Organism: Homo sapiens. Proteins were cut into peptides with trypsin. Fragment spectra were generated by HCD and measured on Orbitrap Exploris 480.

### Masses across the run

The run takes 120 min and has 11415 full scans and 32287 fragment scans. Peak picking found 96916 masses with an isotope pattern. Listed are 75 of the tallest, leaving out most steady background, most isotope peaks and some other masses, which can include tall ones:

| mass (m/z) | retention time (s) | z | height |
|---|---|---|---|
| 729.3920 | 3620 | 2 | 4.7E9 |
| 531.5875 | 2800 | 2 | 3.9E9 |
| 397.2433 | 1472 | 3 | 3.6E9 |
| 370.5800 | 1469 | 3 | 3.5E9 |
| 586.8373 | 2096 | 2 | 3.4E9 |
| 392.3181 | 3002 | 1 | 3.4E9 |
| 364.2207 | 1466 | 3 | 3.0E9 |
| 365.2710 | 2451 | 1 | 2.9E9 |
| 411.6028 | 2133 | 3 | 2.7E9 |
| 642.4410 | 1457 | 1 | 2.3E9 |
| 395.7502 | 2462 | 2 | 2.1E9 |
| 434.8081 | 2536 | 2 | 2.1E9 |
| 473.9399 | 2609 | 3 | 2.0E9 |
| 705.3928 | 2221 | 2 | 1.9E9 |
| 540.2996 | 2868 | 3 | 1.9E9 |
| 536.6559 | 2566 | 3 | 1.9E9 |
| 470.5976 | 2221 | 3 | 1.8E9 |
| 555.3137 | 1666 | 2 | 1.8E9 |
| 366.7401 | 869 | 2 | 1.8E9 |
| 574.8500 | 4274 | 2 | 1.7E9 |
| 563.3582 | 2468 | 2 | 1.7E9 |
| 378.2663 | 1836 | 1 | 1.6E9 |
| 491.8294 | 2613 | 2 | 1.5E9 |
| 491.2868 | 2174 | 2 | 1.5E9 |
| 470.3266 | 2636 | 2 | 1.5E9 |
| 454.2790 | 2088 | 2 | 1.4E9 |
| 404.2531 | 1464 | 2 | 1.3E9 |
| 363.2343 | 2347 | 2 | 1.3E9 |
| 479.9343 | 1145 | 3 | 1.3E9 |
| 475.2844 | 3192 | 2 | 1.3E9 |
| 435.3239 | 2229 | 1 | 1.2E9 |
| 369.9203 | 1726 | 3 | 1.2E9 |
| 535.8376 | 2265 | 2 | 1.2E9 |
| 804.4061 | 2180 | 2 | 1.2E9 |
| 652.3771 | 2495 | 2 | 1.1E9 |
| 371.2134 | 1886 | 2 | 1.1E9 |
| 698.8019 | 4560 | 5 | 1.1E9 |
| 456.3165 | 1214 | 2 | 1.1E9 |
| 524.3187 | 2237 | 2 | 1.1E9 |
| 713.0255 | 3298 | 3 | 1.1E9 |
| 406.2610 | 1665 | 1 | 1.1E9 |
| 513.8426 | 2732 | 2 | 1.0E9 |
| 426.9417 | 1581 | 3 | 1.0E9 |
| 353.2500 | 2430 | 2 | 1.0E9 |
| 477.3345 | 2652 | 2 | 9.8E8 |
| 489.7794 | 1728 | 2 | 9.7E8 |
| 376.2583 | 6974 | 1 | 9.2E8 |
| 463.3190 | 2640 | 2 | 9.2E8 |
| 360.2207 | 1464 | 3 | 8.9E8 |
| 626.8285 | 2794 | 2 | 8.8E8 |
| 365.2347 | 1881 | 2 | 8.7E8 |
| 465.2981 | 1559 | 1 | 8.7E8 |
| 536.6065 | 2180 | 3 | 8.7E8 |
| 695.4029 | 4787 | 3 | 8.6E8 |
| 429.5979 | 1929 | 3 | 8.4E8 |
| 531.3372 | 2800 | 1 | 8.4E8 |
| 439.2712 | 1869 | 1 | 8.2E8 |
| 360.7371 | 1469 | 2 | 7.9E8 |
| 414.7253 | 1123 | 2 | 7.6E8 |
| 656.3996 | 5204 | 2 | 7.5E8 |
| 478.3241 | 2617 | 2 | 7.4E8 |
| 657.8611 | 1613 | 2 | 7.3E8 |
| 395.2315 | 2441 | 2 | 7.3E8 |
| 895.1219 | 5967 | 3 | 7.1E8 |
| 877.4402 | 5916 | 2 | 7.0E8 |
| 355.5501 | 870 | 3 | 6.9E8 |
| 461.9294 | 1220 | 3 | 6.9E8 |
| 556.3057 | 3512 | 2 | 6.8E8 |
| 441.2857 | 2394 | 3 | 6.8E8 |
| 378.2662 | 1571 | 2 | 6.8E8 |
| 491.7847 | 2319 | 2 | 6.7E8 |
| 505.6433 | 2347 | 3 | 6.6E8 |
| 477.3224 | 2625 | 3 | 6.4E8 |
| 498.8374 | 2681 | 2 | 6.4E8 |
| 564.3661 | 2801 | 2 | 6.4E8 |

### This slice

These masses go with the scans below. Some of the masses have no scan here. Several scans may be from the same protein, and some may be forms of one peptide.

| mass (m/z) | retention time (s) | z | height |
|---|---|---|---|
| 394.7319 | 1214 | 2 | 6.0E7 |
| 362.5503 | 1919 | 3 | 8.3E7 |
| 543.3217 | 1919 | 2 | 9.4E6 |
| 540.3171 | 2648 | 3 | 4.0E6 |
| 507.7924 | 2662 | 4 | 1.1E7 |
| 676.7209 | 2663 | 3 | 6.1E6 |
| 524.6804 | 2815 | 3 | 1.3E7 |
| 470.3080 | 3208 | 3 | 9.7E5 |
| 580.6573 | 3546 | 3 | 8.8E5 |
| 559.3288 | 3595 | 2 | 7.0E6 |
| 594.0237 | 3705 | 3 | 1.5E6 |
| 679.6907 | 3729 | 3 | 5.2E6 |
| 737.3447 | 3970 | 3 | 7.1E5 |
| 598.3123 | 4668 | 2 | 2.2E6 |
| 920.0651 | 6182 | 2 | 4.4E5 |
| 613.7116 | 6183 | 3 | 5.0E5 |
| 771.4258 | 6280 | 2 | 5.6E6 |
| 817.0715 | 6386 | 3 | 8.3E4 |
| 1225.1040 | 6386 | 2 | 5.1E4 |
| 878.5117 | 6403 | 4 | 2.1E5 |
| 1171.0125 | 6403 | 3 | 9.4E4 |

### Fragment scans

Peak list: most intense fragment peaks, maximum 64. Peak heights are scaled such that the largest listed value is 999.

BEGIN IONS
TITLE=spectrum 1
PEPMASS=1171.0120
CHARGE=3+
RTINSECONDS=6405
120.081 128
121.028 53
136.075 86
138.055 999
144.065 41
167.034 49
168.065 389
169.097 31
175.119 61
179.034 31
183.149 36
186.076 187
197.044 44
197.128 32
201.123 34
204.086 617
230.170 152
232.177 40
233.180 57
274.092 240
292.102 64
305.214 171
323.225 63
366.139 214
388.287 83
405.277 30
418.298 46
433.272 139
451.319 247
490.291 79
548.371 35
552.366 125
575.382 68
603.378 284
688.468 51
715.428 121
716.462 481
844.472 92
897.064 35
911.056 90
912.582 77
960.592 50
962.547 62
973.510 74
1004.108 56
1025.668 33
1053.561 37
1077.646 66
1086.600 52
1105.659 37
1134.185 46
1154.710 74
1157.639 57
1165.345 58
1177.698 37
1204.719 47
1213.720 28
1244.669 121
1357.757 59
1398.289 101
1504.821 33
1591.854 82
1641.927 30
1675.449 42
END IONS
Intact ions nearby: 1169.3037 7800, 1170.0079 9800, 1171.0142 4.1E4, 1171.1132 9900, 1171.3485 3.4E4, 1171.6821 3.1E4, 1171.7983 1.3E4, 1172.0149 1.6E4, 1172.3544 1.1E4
Fragment matches:
- y1+ +K[TMTpro], 451.319
- y2+ +T, 552.366
- y3+ +Y, 715.428
- y4+ +E, 844.472
- y5+ +E, 973.510
- y6+ +L, 1086.600
- y7+ +A, 1157.639
- y8+ +S, 1244.669
- y9+ +L, 1357.757
- y10+ +F, 1504.821
- y11+ +S, 1591.854
- y19++, 1398.289
- b1+ +[TMTpro]-Q, 433.272
- b2+ +G, 490.291
- b3+ +L, 603.378
- b4+ +L, 716.462
- b6+ +PV, 912.582
- b7+ +L, 1025.668
- b8+ +E, 1154.710
- b11++ +SFK[TMTpro], 911.056
- b12++ +V, 960.592
- b13++ +S, 1004.108
- b14++ +F, 1077.646
- b15++ +L, 1134.185
- b16++ +S, 1177.698
- a1+, 405.277
- a3+, 575.382
- a4+, 688.468
- prec-NH3+++, 1165.345
- internal PV, 197.128
- internal LS, 201.123
- imm F, 120.081
- imm Y, 136.075
- intact tag, 305.214
Rank 1: [TMTpro]-QGLLPVLESFK[TMTpro]VSFLSALEEYTK[TMTpro] (high)
Source protein: Apolipoprotein A-I (APOA1, P02647)

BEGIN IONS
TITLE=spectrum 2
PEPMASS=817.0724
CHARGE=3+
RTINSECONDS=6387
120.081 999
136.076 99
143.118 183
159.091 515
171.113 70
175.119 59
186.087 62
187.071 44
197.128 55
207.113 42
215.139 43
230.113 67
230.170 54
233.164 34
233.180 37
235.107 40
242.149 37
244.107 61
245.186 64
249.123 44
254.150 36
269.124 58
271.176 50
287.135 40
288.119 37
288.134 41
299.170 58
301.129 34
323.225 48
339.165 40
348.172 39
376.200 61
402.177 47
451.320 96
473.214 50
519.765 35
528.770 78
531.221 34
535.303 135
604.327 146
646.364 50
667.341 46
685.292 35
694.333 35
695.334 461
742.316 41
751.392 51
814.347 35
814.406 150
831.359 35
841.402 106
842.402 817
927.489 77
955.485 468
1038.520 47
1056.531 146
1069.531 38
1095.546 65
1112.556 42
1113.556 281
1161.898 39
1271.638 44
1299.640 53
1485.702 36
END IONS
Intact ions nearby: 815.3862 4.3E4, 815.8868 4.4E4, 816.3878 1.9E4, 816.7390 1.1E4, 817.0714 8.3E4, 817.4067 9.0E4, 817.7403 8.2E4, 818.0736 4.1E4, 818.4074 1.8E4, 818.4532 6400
Fragment matches:
- y2+ +LL, 245.186
- b2+ +[TMTpro]-TE, 535.303
- b3+ +C[Carbamidomethyl], 695.334
- b4+ +F, 842.402
- b5+ +I, 955.485
- b6+ +T, 1056.531
- b7+ +G, 1113.556
- b8+ +W, 1299.640
- b10+ +GE, 1485.702
- b6-H2O+, 1038.520
- b7-H2O+, 1095.546
- a3+, 667.341
- a4+, 814.406
- a5+, 927.489
- a8+, 1271.638
- internal GL-CO, 143.118
- internal GL, 171.113
- internal QG, 186.087
- internal GE, 187.071
- internal IT-H2O, 197.128
- internal IT, 215.139
- internal TQ, 230.113
- internal AGL, 242.149
- internal GW, 244.107
- internal TF, 249.123
- internal TQG-H2O, 269.124
- internal TQG, 287.135
- internal GET, 288.119
- internal GAGL, 299.170
- internal GWG, 301.129
- internal TGWG, 402.177
- imm F, 120.081
- imm W, 159.091
Rank 1: [TMTpro]-TEC[Carbamidomethyl]FITGWGETQGTFGAGLL (fairly high)
Source protein: Plasminogen (PLG, P00747)

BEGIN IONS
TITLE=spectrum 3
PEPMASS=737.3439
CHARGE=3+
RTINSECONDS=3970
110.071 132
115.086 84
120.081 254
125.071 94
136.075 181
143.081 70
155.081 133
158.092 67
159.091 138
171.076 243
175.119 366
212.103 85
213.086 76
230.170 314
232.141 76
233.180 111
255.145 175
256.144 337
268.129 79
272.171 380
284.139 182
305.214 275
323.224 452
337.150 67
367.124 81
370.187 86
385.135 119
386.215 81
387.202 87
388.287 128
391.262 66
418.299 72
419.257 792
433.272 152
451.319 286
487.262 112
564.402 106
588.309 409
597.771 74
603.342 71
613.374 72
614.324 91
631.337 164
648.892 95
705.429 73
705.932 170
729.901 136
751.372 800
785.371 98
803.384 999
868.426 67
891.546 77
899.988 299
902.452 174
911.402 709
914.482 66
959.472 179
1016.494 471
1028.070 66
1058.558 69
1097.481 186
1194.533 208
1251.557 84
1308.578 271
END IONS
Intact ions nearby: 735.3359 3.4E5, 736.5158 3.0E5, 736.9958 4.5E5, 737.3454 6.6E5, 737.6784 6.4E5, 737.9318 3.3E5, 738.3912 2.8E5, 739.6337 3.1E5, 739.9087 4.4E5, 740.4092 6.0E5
Fragment matches:
- y1+ +R, 175.119
- y2+ +P, 272.171
- y3+ +N, 386.215
- y4+ +T, 487.262
- y5+ +T, 588.309
- y6+ +Y, 751.372
- y7+ +C[Carbamidomethyl], 911.402
- y8+ +W, 1097.481
- y9+ +P, 1194.533
- y9++, 597.771
- y10+ +G, 1251.557
- y11+ +G, 1308.578
- b1+ +[TMTpro]-N, 419.257
- b3+ +PD, 631.337
- b5+ +GD, 803.384
- b6+ +V, 902.452
- b7+ +G, 959.472
- b8+ +G, 1016.494
- y1-NH3+, 158.092
- y2-NH3+, 255.145
- b5-H2O+, 785.371
- a1+, 391.262
- a3+, 603.342
- internal GP, 155.081
- internal NP, 212.103
- internal PD, 213.086
- internal PW-CO, 256.144
- internal PW, 284.139
- internal PDGD, 385.135
- imm Y, 136.075
- imm W, 159.091
- intact tag, 305.214
Rank 1: [TMTpro]-NPDGDVGGPWC[Carbamidomethyl]YTTNPR (high)
Source protein: Plasminogen (PLG, P00747)

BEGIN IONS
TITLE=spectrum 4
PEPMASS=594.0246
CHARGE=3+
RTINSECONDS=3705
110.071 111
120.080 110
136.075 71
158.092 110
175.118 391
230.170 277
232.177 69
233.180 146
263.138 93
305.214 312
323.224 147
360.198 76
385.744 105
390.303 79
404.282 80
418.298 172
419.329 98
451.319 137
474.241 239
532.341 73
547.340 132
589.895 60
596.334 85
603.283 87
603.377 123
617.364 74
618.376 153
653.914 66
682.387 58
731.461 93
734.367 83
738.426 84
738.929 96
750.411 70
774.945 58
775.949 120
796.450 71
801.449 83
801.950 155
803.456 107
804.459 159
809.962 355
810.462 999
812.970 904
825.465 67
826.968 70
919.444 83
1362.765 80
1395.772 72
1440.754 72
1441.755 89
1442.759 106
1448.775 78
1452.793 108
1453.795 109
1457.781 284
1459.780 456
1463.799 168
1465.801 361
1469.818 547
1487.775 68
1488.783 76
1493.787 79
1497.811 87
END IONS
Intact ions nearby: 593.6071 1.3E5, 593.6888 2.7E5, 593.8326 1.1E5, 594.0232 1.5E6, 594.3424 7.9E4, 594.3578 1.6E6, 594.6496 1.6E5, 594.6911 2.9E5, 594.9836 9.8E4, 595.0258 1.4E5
Fragment matches:
- y1+ +R, 175.118
- y4+ +GGA, 360.198
- y5+ +N, 474.241
- y9++, 617.364
- y10+ +E, 1362.765
- b1+ +[TMTpro]-L, 418.298
- b2+ +E, 547.340
- b3+ +A, 618.376
- b4+ +L, 731.461
- b6++ +K[TMTpro]E[Methyl], 653.914
- y1-NH3+, 158.092
- a1+, 390.303
- intact tag, 305.214
Rank 1: [TMTpro]-LEALK[TMTpro]E[Methyl]NGGAR (fairly high)
Source protein: Apolipoprotein A-I (APOA1, P02647)

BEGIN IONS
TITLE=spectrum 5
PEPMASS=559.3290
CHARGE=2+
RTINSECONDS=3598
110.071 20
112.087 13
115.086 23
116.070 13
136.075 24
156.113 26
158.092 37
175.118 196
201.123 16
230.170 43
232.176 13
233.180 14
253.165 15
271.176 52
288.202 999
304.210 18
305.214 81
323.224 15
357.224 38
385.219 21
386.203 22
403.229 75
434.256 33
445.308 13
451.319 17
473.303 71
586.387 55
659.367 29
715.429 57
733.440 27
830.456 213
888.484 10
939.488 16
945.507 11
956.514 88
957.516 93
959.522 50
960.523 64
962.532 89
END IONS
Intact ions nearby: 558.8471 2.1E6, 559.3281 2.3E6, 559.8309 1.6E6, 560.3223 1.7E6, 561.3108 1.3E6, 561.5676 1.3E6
Fragment matches:
- y1+ +R, 175.118
- y2+ +L, 288.202
- y3+ +D, 403.229
- b2+ +[TMTpro]-PA, 473.303
- b3+ +L, 586.387
- b4+ +E, 715.429
- b5+ +D, 830.456
- y1-NH3+, 158.092
- y2-NH3+, 271.176
- y3-H2O+, 385.219
- y3-NH3+, 386.203
- a2+, 445.308
- imm R-NH3, 112.087
- intact tag, 305.214
Rank 1: [TMTpro]-PALEDLR (high)
Source protein: Apolipoprotein A-I (APOA1, P02647)

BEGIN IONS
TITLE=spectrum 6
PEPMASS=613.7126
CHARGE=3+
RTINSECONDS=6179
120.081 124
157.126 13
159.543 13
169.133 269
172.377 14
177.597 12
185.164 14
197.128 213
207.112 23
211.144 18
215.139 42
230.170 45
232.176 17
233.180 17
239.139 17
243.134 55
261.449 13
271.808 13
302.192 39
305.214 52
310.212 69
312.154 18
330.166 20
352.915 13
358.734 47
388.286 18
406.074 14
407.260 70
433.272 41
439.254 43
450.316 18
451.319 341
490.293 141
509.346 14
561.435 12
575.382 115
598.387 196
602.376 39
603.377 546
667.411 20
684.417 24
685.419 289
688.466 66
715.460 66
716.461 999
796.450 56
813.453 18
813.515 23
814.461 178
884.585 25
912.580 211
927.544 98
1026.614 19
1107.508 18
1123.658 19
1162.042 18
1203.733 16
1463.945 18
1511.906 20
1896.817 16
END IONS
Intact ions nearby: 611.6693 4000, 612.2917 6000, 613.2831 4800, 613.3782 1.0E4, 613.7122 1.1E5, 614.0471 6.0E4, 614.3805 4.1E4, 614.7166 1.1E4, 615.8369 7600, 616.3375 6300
Against scan 1, the neutral mass is about 1671.90 Da lighter. Shared peaks include that scan's b1+, b2+, b3+, b4+, b6+ and y1+.
Fragment matches:
- y1+ +K[TMTpro], 451.319
- y2+ +F, 598.387
- y3+ +S, 685.419
- y4+ +E, 814.461
- y5+ +L, 927.544
- y6+ +V, 1026.614
- y7+ +P, 1123.658
- b1+ +[TMTpro]-Q, 433.272
- b2+ +G, 490.293
- b3+ +L, 603.377
- b4+ +L, 716.461
- b5+ +P, 813.515
- b6+ +V, 912.580
- y3-H2O+, 667.411
- y4-H2O+, 796.450
- a3+, 575.382
- a4+, 688.466
- a6+, 884.585
- internal PV-CO, 169.133
- internal PV, 197.128
- internal LP, 211.144
- internal LE-CO, 215.139
- internal LE, 243.134
- internal LPV, 310.212
- internal LES-H2O, 312.154
- internal LES, 330.166
- internal PVLE, 439.254
- imm F, 120.081
- intact tag, 305.214
Rank 1: [TMTpro]-QGLLPVLESFK[TMTpro] (high)
Source protein: Apolipoprotein A-I (APOA1, P02647)

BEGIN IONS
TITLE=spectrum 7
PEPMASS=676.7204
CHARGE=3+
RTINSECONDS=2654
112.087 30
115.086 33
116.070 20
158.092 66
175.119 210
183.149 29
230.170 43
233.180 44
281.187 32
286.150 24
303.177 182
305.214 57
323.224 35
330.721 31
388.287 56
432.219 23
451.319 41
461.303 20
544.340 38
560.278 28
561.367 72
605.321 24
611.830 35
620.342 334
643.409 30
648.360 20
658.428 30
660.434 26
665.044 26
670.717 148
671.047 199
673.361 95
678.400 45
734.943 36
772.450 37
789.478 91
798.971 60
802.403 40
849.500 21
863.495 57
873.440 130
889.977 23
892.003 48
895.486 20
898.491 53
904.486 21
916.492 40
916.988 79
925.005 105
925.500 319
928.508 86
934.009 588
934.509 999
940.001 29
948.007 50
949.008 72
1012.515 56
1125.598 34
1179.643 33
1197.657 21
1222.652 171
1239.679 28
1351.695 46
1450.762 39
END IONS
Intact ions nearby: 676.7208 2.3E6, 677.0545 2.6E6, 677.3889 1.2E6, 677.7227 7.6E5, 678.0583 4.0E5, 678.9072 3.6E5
Fragment matches:
- y1+ +R, 175.119
- y3+ +GA, 303.177
- y4+ +E, 432.219
- y5+ +Q, 560.278
- y6+ +L, 673.361
- y7+ +E, 802.403
- y8+ +A, 873.440
- y11+ +PLR, 1239.679
- y11++, 620.342
- b2+ +QK[TMTpro], 561.367
- b2++, 281.187
- b3+ +V, 660.434
- b3++, 330.721
- b4+ +E, 789.478
- b9++, 678.400
- b10++ +L, 734.943
- b11++ +Q, 798.971
- b12++ +E, 863.495
- b13++ +G, 892.003
- y1-NH3+, 158.092
- y3-NH3+, 286.150
- y9-NH3+, 1012.515
- y10-NH3+, 1125.598
- y11-NH3+, 1222.652
- y11-NH3++, 611.830
- y12-NH3+, 1351.695
- y13-NH3+, 1450.762
- b2-NH3+, 544.340
- b3-NH3+, 643.409
- b4-NH3+, 772.450
- prec-H2O+++, 670.717
- prec-NH3+++, 671.047
- imm R-NH3, 112.087
- intact tag, 305.214
Rank 1: QK[TMTpro]VEPLRAELQEGAR (high)
Source protein: Apolipoprotein A-I (APOA1, P02647)

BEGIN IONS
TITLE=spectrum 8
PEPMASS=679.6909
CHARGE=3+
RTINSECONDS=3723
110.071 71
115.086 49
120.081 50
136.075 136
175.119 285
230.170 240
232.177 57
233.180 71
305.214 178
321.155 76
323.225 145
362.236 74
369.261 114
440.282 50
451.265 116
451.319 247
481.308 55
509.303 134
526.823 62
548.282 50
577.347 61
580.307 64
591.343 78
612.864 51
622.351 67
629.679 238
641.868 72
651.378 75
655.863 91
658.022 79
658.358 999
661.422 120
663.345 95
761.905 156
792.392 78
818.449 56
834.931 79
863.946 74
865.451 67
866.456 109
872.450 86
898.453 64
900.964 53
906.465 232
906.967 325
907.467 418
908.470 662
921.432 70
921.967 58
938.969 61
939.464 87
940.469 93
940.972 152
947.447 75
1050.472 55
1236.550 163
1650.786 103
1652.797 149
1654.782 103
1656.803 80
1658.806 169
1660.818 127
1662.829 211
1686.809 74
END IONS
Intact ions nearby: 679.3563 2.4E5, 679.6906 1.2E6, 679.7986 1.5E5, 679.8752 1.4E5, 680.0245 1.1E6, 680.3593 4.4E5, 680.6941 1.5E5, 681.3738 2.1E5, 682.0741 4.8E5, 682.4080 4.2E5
Fragment matches:
- y1+ +R, 175.119
- y3+ +LY, 451.265
- y4+ +E, 580.307
- b1++ +[TMTpro]-K[TMTpro], 369.261
- b3++ +WQ[Deamidated], 526.823
- b4++ +E, 591.343
- b5++ +E, 655.863
- y2-NH3+, 321.155
- y5-CH4SO+, 663.345
- y6-CH4SO+, 792.392
- y7-CH4SO+, 921.432
- y8-CH4SO+, 1050.472
- y9-CH4SO+, 1236.550
- prec-CH4SO+++, 658.358
- imm Y, 136.075
- intact tag, 305.214
Rank 1: [TMTpro]-K[TMTpro]WQ[Deamidated]EEM[Oxidation]ELYR (fairly high)
Source protein: Apolipoprotein A-I (APOA1, P02647)

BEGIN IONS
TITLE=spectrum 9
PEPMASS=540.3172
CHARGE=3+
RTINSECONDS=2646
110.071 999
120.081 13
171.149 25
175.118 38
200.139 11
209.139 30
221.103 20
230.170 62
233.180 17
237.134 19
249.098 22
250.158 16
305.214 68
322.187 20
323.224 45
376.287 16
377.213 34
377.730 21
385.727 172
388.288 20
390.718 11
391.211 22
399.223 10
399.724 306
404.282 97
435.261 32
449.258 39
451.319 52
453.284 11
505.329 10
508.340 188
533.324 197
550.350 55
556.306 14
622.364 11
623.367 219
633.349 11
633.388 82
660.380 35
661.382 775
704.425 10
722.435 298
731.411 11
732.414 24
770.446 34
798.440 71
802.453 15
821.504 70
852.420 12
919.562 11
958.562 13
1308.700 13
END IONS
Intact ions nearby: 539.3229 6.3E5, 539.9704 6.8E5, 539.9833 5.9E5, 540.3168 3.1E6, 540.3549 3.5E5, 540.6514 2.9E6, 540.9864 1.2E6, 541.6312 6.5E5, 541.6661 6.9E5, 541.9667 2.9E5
Fragment matches:
- y1+ +K[TMTpro], 451.319
- y2+ +G, 508.340
- y3+ +D, 623.367
- y4+ +V, 722.435
- y5+ +V, 821.504
- y6+ +H, 958.562
- b1+ +[TMTpro]-V, 404.282
- b2+ +E, 533.324
- b3+ +Q, 661.382
- b4+ +H, 798.440
- b4++, 399.724
- b5++ +V, 449.258
- b7++ +VD, 556.306
- y4-H2O+, 704.425
- b4-H2O++, 390.718
- b4-NH3++, 391.211
- a1+, 376.287
- a2+, 505.329
- a3+, 633.388
- a4+, 770.446
- internal HV-CO, 209.139
- internal HV, 237.134
- imm H, 110.071
- intact tag, 305.214
Rank 1: [TMTpro]-VEQHVVDGK[TMTpro] (high)
Source protein: RNA-splicing ligase RtcB homolog (RTCB, Q9Y3I0)

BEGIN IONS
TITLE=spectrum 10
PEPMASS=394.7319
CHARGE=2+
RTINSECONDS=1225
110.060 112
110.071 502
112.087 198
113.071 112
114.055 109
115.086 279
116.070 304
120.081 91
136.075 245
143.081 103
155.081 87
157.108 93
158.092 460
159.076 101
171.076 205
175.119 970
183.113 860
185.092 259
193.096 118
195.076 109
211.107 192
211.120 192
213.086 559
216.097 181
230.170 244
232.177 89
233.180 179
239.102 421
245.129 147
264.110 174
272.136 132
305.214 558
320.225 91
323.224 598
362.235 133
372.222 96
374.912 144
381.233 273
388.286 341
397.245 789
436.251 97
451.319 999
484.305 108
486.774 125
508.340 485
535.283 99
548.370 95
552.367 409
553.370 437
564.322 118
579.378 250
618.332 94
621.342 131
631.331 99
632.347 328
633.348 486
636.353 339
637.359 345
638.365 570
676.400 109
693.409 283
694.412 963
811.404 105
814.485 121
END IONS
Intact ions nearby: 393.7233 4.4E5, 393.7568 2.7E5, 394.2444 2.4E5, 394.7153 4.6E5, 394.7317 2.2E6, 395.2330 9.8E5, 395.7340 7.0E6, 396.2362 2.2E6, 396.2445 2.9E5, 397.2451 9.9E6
Fragment matches: none
Rank 1: not identified

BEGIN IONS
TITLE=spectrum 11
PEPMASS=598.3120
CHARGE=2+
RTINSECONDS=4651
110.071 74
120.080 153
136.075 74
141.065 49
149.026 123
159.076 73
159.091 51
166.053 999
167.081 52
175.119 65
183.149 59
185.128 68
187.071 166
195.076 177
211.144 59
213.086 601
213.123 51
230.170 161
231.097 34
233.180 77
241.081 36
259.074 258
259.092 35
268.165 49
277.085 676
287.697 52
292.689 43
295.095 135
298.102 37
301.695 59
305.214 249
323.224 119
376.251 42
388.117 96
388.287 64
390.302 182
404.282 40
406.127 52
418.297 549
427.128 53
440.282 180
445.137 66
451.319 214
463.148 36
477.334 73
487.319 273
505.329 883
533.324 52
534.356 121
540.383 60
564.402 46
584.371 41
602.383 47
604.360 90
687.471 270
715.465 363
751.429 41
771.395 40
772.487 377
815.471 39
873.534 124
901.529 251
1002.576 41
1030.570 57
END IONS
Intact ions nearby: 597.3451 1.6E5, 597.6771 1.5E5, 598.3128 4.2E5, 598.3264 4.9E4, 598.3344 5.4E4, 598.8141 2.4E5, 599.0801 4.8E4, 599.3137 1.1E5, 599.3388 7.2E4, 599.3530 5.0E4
Fragment matches:
- y1+ +M[Oxidation], 166.053
- y2+ +E, 295.095
- b1+ +[TMTpro]-L, 418.297
- b2+ +S, 505.329
- b3+ +P, 602.383
- b4+ +L, 715.465
- b5+ +G, 772.487
- b6+ +E, 901.529
- b7+ +E, 1030.570
- y2-CH4SO+, 231.097
- y2-H2O+, 277.085
- y3-H2O+, 406.127
- y4-H2O+, 463.148
- b2-H2O+, 487.319
- b3-H2O+, 584.371
- a1+, 390.302
- a2+, 477.334
- a4+, 687.471
- a6+, 873.534
- a7+, 1002.576
- internal GE-CO, 159.076
- internal PL-CO, 183.149
- internal GE, 187.071
- internal PL, 211.144
- internal EE-H2O, 241.081
- internal EE, 259.092
- internal PLG, 268.165
- intact tag, 305.214
Rank 1: [TMTpro]-LSPLGEEM[Oxidation] (high)
Source protein: Apolipoprotein A-I (APOA1, P02647)

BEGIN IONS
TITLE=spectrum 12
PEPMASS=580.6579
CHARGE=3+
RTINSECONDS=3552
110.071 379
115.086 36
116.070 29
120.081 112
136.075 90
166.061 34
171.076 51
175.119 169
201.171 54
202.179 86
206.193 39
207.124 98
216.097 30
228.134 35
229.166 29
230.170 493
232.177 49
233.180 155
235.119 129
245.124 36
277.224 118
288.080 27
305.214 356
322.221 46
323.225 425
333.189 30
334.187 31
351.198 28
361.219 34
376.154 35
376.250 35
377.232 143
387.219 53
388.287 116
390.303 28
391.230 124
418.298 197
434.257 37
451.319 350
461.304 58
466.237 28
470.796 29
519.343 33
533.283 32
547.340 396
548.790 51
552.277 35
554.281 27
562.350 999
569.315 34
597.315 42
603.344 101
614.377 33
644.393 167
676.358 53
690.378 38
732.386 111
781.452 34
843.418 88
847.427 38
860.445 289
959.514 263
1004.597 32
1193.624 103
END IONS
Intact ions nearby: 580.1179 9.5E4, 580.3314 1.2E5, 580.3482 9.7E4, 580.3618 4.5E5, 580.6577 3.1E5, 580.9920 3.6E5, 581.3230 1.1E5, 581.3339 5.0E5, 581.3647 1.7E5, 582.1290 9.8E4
Fragment matches:
- y1+ +R, 175.119
- y3+ +VS, 361.219
- y5+ +IE, 603.344
- y6+ +E, 732.386
- y7+ +Q, 860.445
- y8+ +V, 959.514
- y9++ +H, 548.790
- y10+ +P, 1193.624
- y10++, 597.315
- b1+ +[TMTpro]-L, 418.298
- b2+ +E, 547.340
- b3+ +P, 644.393
- b4+ +H, 781.452
- b4++, 391.230
- b7++ +VQE, 569.315
- b9++ +IE, 690.378
- y2-NH3+, 245.124
- y7-NH3+, 843.418
- a1+, 390.303
- a2+, 519.343
- internal PHV, 334.187
- imm H, 110.071
- intact tag, 305.214
Rank 1: [TMTpro]-LEPHVQEIEVSR (high)
Source protein: Plasminogen (PLG, P00747)

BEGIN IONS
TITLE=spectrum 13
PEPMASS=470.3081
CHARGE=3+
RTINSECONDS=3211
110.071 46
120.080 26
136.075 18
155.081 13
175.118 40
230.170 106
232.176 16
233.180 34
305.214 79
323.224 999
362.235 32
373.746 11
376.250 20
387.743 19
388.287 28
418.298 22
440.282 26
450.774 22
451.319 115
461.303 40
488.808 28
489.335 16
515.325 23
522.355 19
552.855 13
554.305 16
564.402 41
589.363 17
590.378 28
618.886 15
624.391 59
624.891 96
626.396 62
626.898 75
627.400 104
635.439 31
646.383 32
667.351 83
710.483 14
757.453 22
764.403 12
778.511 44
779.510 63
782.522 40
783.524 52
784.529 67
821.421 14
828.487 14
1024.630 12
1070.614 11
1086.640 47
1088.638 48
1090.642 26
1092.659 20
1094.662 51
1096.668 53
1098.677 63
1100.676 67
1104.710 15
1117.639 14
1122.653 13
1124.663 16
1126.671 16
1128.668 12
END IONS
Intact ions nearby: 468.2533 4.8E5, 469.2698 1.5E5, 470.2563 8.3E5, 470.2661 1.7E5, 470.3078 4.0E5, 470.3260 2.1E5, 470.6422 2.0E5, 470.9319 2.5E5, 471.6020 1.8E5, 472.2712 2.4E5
Fragment matches:
- y1+ +K[TMTpro], 451.319
- y2+ +L, 564.402
- y3+ +A, 635.439
- b1+ +[TMTpro]-A, 376.250
- b3++ +RL, 323.224
- b4++ +E, 387.743
- b2-NH3+, 515.325
- b4-NH3+, 757.453
- b5-NH3+, 828.487
- intact tag, 305.214
Rank 1: [TMTpro]-ARLEALK[TMTpro] (fairly high)
Source protein: Apolipoprotein A-I (APOA1, P02647) (or a close relative)

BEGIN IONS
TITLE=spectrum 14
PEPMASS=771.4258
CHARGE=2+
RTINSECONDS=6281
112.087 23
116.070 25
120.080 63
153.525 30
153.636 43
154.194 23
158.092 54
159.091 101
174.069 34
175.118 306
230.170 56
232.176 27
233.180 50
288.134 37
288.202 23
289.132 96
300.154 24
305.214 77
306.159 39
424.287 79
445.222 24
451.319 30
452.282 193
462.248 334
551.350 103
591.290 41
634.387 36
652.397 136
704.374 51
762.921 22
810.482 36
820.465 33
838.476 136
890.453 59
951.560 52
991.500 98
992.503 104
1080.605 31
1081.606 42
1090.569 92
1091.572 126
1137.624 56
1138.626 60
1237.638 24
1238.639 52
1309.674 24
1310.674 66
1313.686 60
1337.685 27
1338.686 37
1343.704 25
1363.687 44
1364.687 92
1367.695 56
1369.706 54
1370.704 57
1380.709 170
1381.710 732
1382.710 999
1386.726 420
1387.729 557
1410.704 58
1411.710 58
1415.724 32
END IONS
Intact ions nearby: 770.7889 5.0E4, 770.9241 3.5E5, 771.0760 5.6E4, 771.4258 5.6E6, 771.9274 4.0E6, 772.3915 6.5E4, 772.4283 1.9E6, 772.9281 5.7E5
Fragment matches:
- y1+ +R, 175.118
- y2+ +M, 306.159
- y4+ +GV, 462.248
- y5+ +E, 591.290
- y6+ +I, 704.374
- y7+ +W, 890.453
- y8+ +T, 991.500
- y9+ +V, 1090.569
- b1+ +[TMTpro]-F, 452.282
- b2+ +V, 551.350
- b3+ +T, 652.397
- b4+ +W, 838.476
- b5+ +I, 951.560
- b6+ +E, 1080.605
- b7+ +G, 1137.624
- y1-NH3+, 158.092
- y2-NH3+, 289.132
- y4-NH3+, 445.222
- b3-H2O+, 634.387
- b4-H2O+, 820.465
- a1+, 424.287
- a4+, 810.482
- internal IEG, 300.154
- imm R-NH3, 112.087
- imm F, 120.080
- imm W, 159.091
- intact tag, 305.214
- y8+ isotope, 992.503
- b6+ isotope, 1081.606
- b7+ isotope, 1138.626
Rank 1: [TMTpro]-FVTWIEGVMR (high)
Source protein: Plasminogen (PLG, P00747)

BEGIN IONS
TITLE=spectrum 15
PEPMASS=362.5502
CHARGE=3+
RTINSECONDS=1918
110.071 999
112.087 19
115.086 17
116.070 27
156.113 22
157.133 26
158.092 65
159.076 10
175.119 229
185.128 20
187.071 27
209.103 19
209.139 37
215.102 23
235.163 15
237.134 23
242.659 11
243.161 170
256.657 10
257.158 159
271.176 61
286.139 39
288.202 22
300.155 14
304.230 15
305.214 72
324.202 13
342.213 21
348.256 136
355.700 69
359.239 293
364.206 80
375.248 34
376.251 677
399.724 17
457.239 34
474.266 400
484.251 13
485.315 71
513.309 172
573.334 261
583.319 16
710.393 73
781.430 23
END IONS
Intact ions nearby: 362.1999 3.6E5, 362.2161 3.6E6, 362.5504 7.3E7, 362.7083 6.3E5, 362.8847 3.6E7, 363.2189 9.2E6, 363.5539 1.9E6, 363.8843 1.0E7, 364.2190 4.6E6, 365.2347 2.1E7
Fragment matches:
- y1+ +R, 175.119
- y2+ +L, 288.202
- y3+ +A, 359.239
- y4+ +D, 474.266
- y5+ +V, 573.334
- y6+ +H, 710.393
- y6++, 355.700
- b1+ +[TMTpro]-A, 376.251
- b2+ +H, 513.309
- b2++, 257.158
- b4++ +VD, 364.206
- b5++ +A, 399.724
- y1-NH3+, 158.092
- y2-NH3+, 271.176
- y3-NH3+, 342.213
- y4-NH3+, 457.239
- a1+, 348.256
- a2+, 485.315
- internal AL-CO, 157.133
- internal DA-CO, 159.076
- internal AL, 185.128
- internal DA, 187.071
- internal HV-CO, 209.139
- internal VD, 215.102
- internal HV, 237.134
- internal VDA, 286.139
- internal DAL, 300.155
- imm H, 110.071
- imm R-NH3, 112.087
- intact tag, 305.214
Rank 1: [TMTpro]-AHVDALR (high)
Source protein: Apolipoprotein A-I (APOA1, P02647)

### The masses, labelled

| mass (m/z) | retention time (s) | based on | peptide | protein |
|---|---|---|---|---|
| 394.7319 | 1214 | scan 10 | no label | - |
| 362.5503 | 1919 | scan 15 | [TMTpro]-AHVDALR | APOA1 |
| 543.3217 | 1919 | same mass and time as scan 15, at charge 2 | [TMTpro]-AHVDALR | APOA1 |
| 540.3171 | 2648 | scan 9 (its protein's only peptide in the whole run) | [TMTpro]-VEQHVVDGK[TMTpro] | RTCB (rests on one peptide) |
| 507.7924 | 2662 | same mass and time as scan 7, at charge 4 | QK[TMTpro]VEPLRAELQEGAR | APOA1 |
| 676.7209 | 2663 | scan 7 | QK[TMTpro]VEPLRAELQEGAR | APOA1 |
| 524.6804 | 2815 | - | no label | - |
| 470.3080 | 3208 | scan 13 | [TMTpro]-ARLEALK[TMTpro] | APOA1 (or a close relative) |
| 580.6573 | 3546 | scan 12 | [TMTpro]-LEPHVQEIEVSR | PLG |
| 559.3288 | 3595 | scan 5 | [TMTpro]-PALEDLR | APOA1 |
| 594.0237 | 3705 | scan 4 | [TMTpro]-LEALK[TMTpro]E[Methyl]NGGAR | APOA1 |
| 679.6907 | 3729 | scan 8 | [TMTpro]-K[TMTpro]WQ[Deamidated]EEM[Oxidation]ELYR | APOA1 |
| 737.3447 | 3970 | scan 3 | [TMTpro]-NPDGDVGGPWC[Carbamidomethyl]YTTNPR | PLG |
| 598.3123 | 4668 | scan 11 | [TMTpro]-LSPLGEEM[Oxidation] | APOA1 |
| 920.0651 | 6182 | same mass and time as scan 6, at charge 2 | [TMTpro]-QGLLPVLESFK[TMTpro] | APOA1 |
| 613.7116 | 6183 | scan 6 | [TMTpro]-QGLLPVLESFK[TMTpro] | APOA1 |
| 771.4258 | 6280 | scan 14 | [TMTpro]-FVTWIEGVMR | PLG |
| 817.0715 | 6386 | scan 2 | [TMTpro]-TEC[Carbamidomethyl]FITGWGETQGTFGAGLL | PLG |
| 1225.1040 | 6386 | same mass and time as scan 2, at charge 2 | [TMTpro]-TEC[Carbamidomethyl]FITGWGETQGTFGAGLL | PLG |
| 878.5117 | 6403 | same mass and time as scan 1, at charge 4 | [TMTpro]-QGLLPVLESFK[TMTpro]VSFLSALEEYTK[TMTpro] | APOA1 |
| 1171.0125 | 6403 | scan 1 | [TMTpro]-QGLLPVLESFK[TMTpro]VSFLSALEEYTK[TMTpro] | APOA1 |

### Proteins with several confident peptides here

- Scans 1, 4, 5, 6, 7, 8, 11, 13 and 15: 9 peptides of Apolipoprotein A-I (APOA1, P02647). These scans cover residues 131-155, 165-172, 178-184, 200-212 and 233-262 of its 267 residues. 1 of the peptides could also come from a close relative.
- Scans 2, 3, 12 and 14: 4 peptides of Plasminogen (PLG, P00747). These scans cover residues 533-549, 645-656, 697-716 and 799-808 of its 810 residues.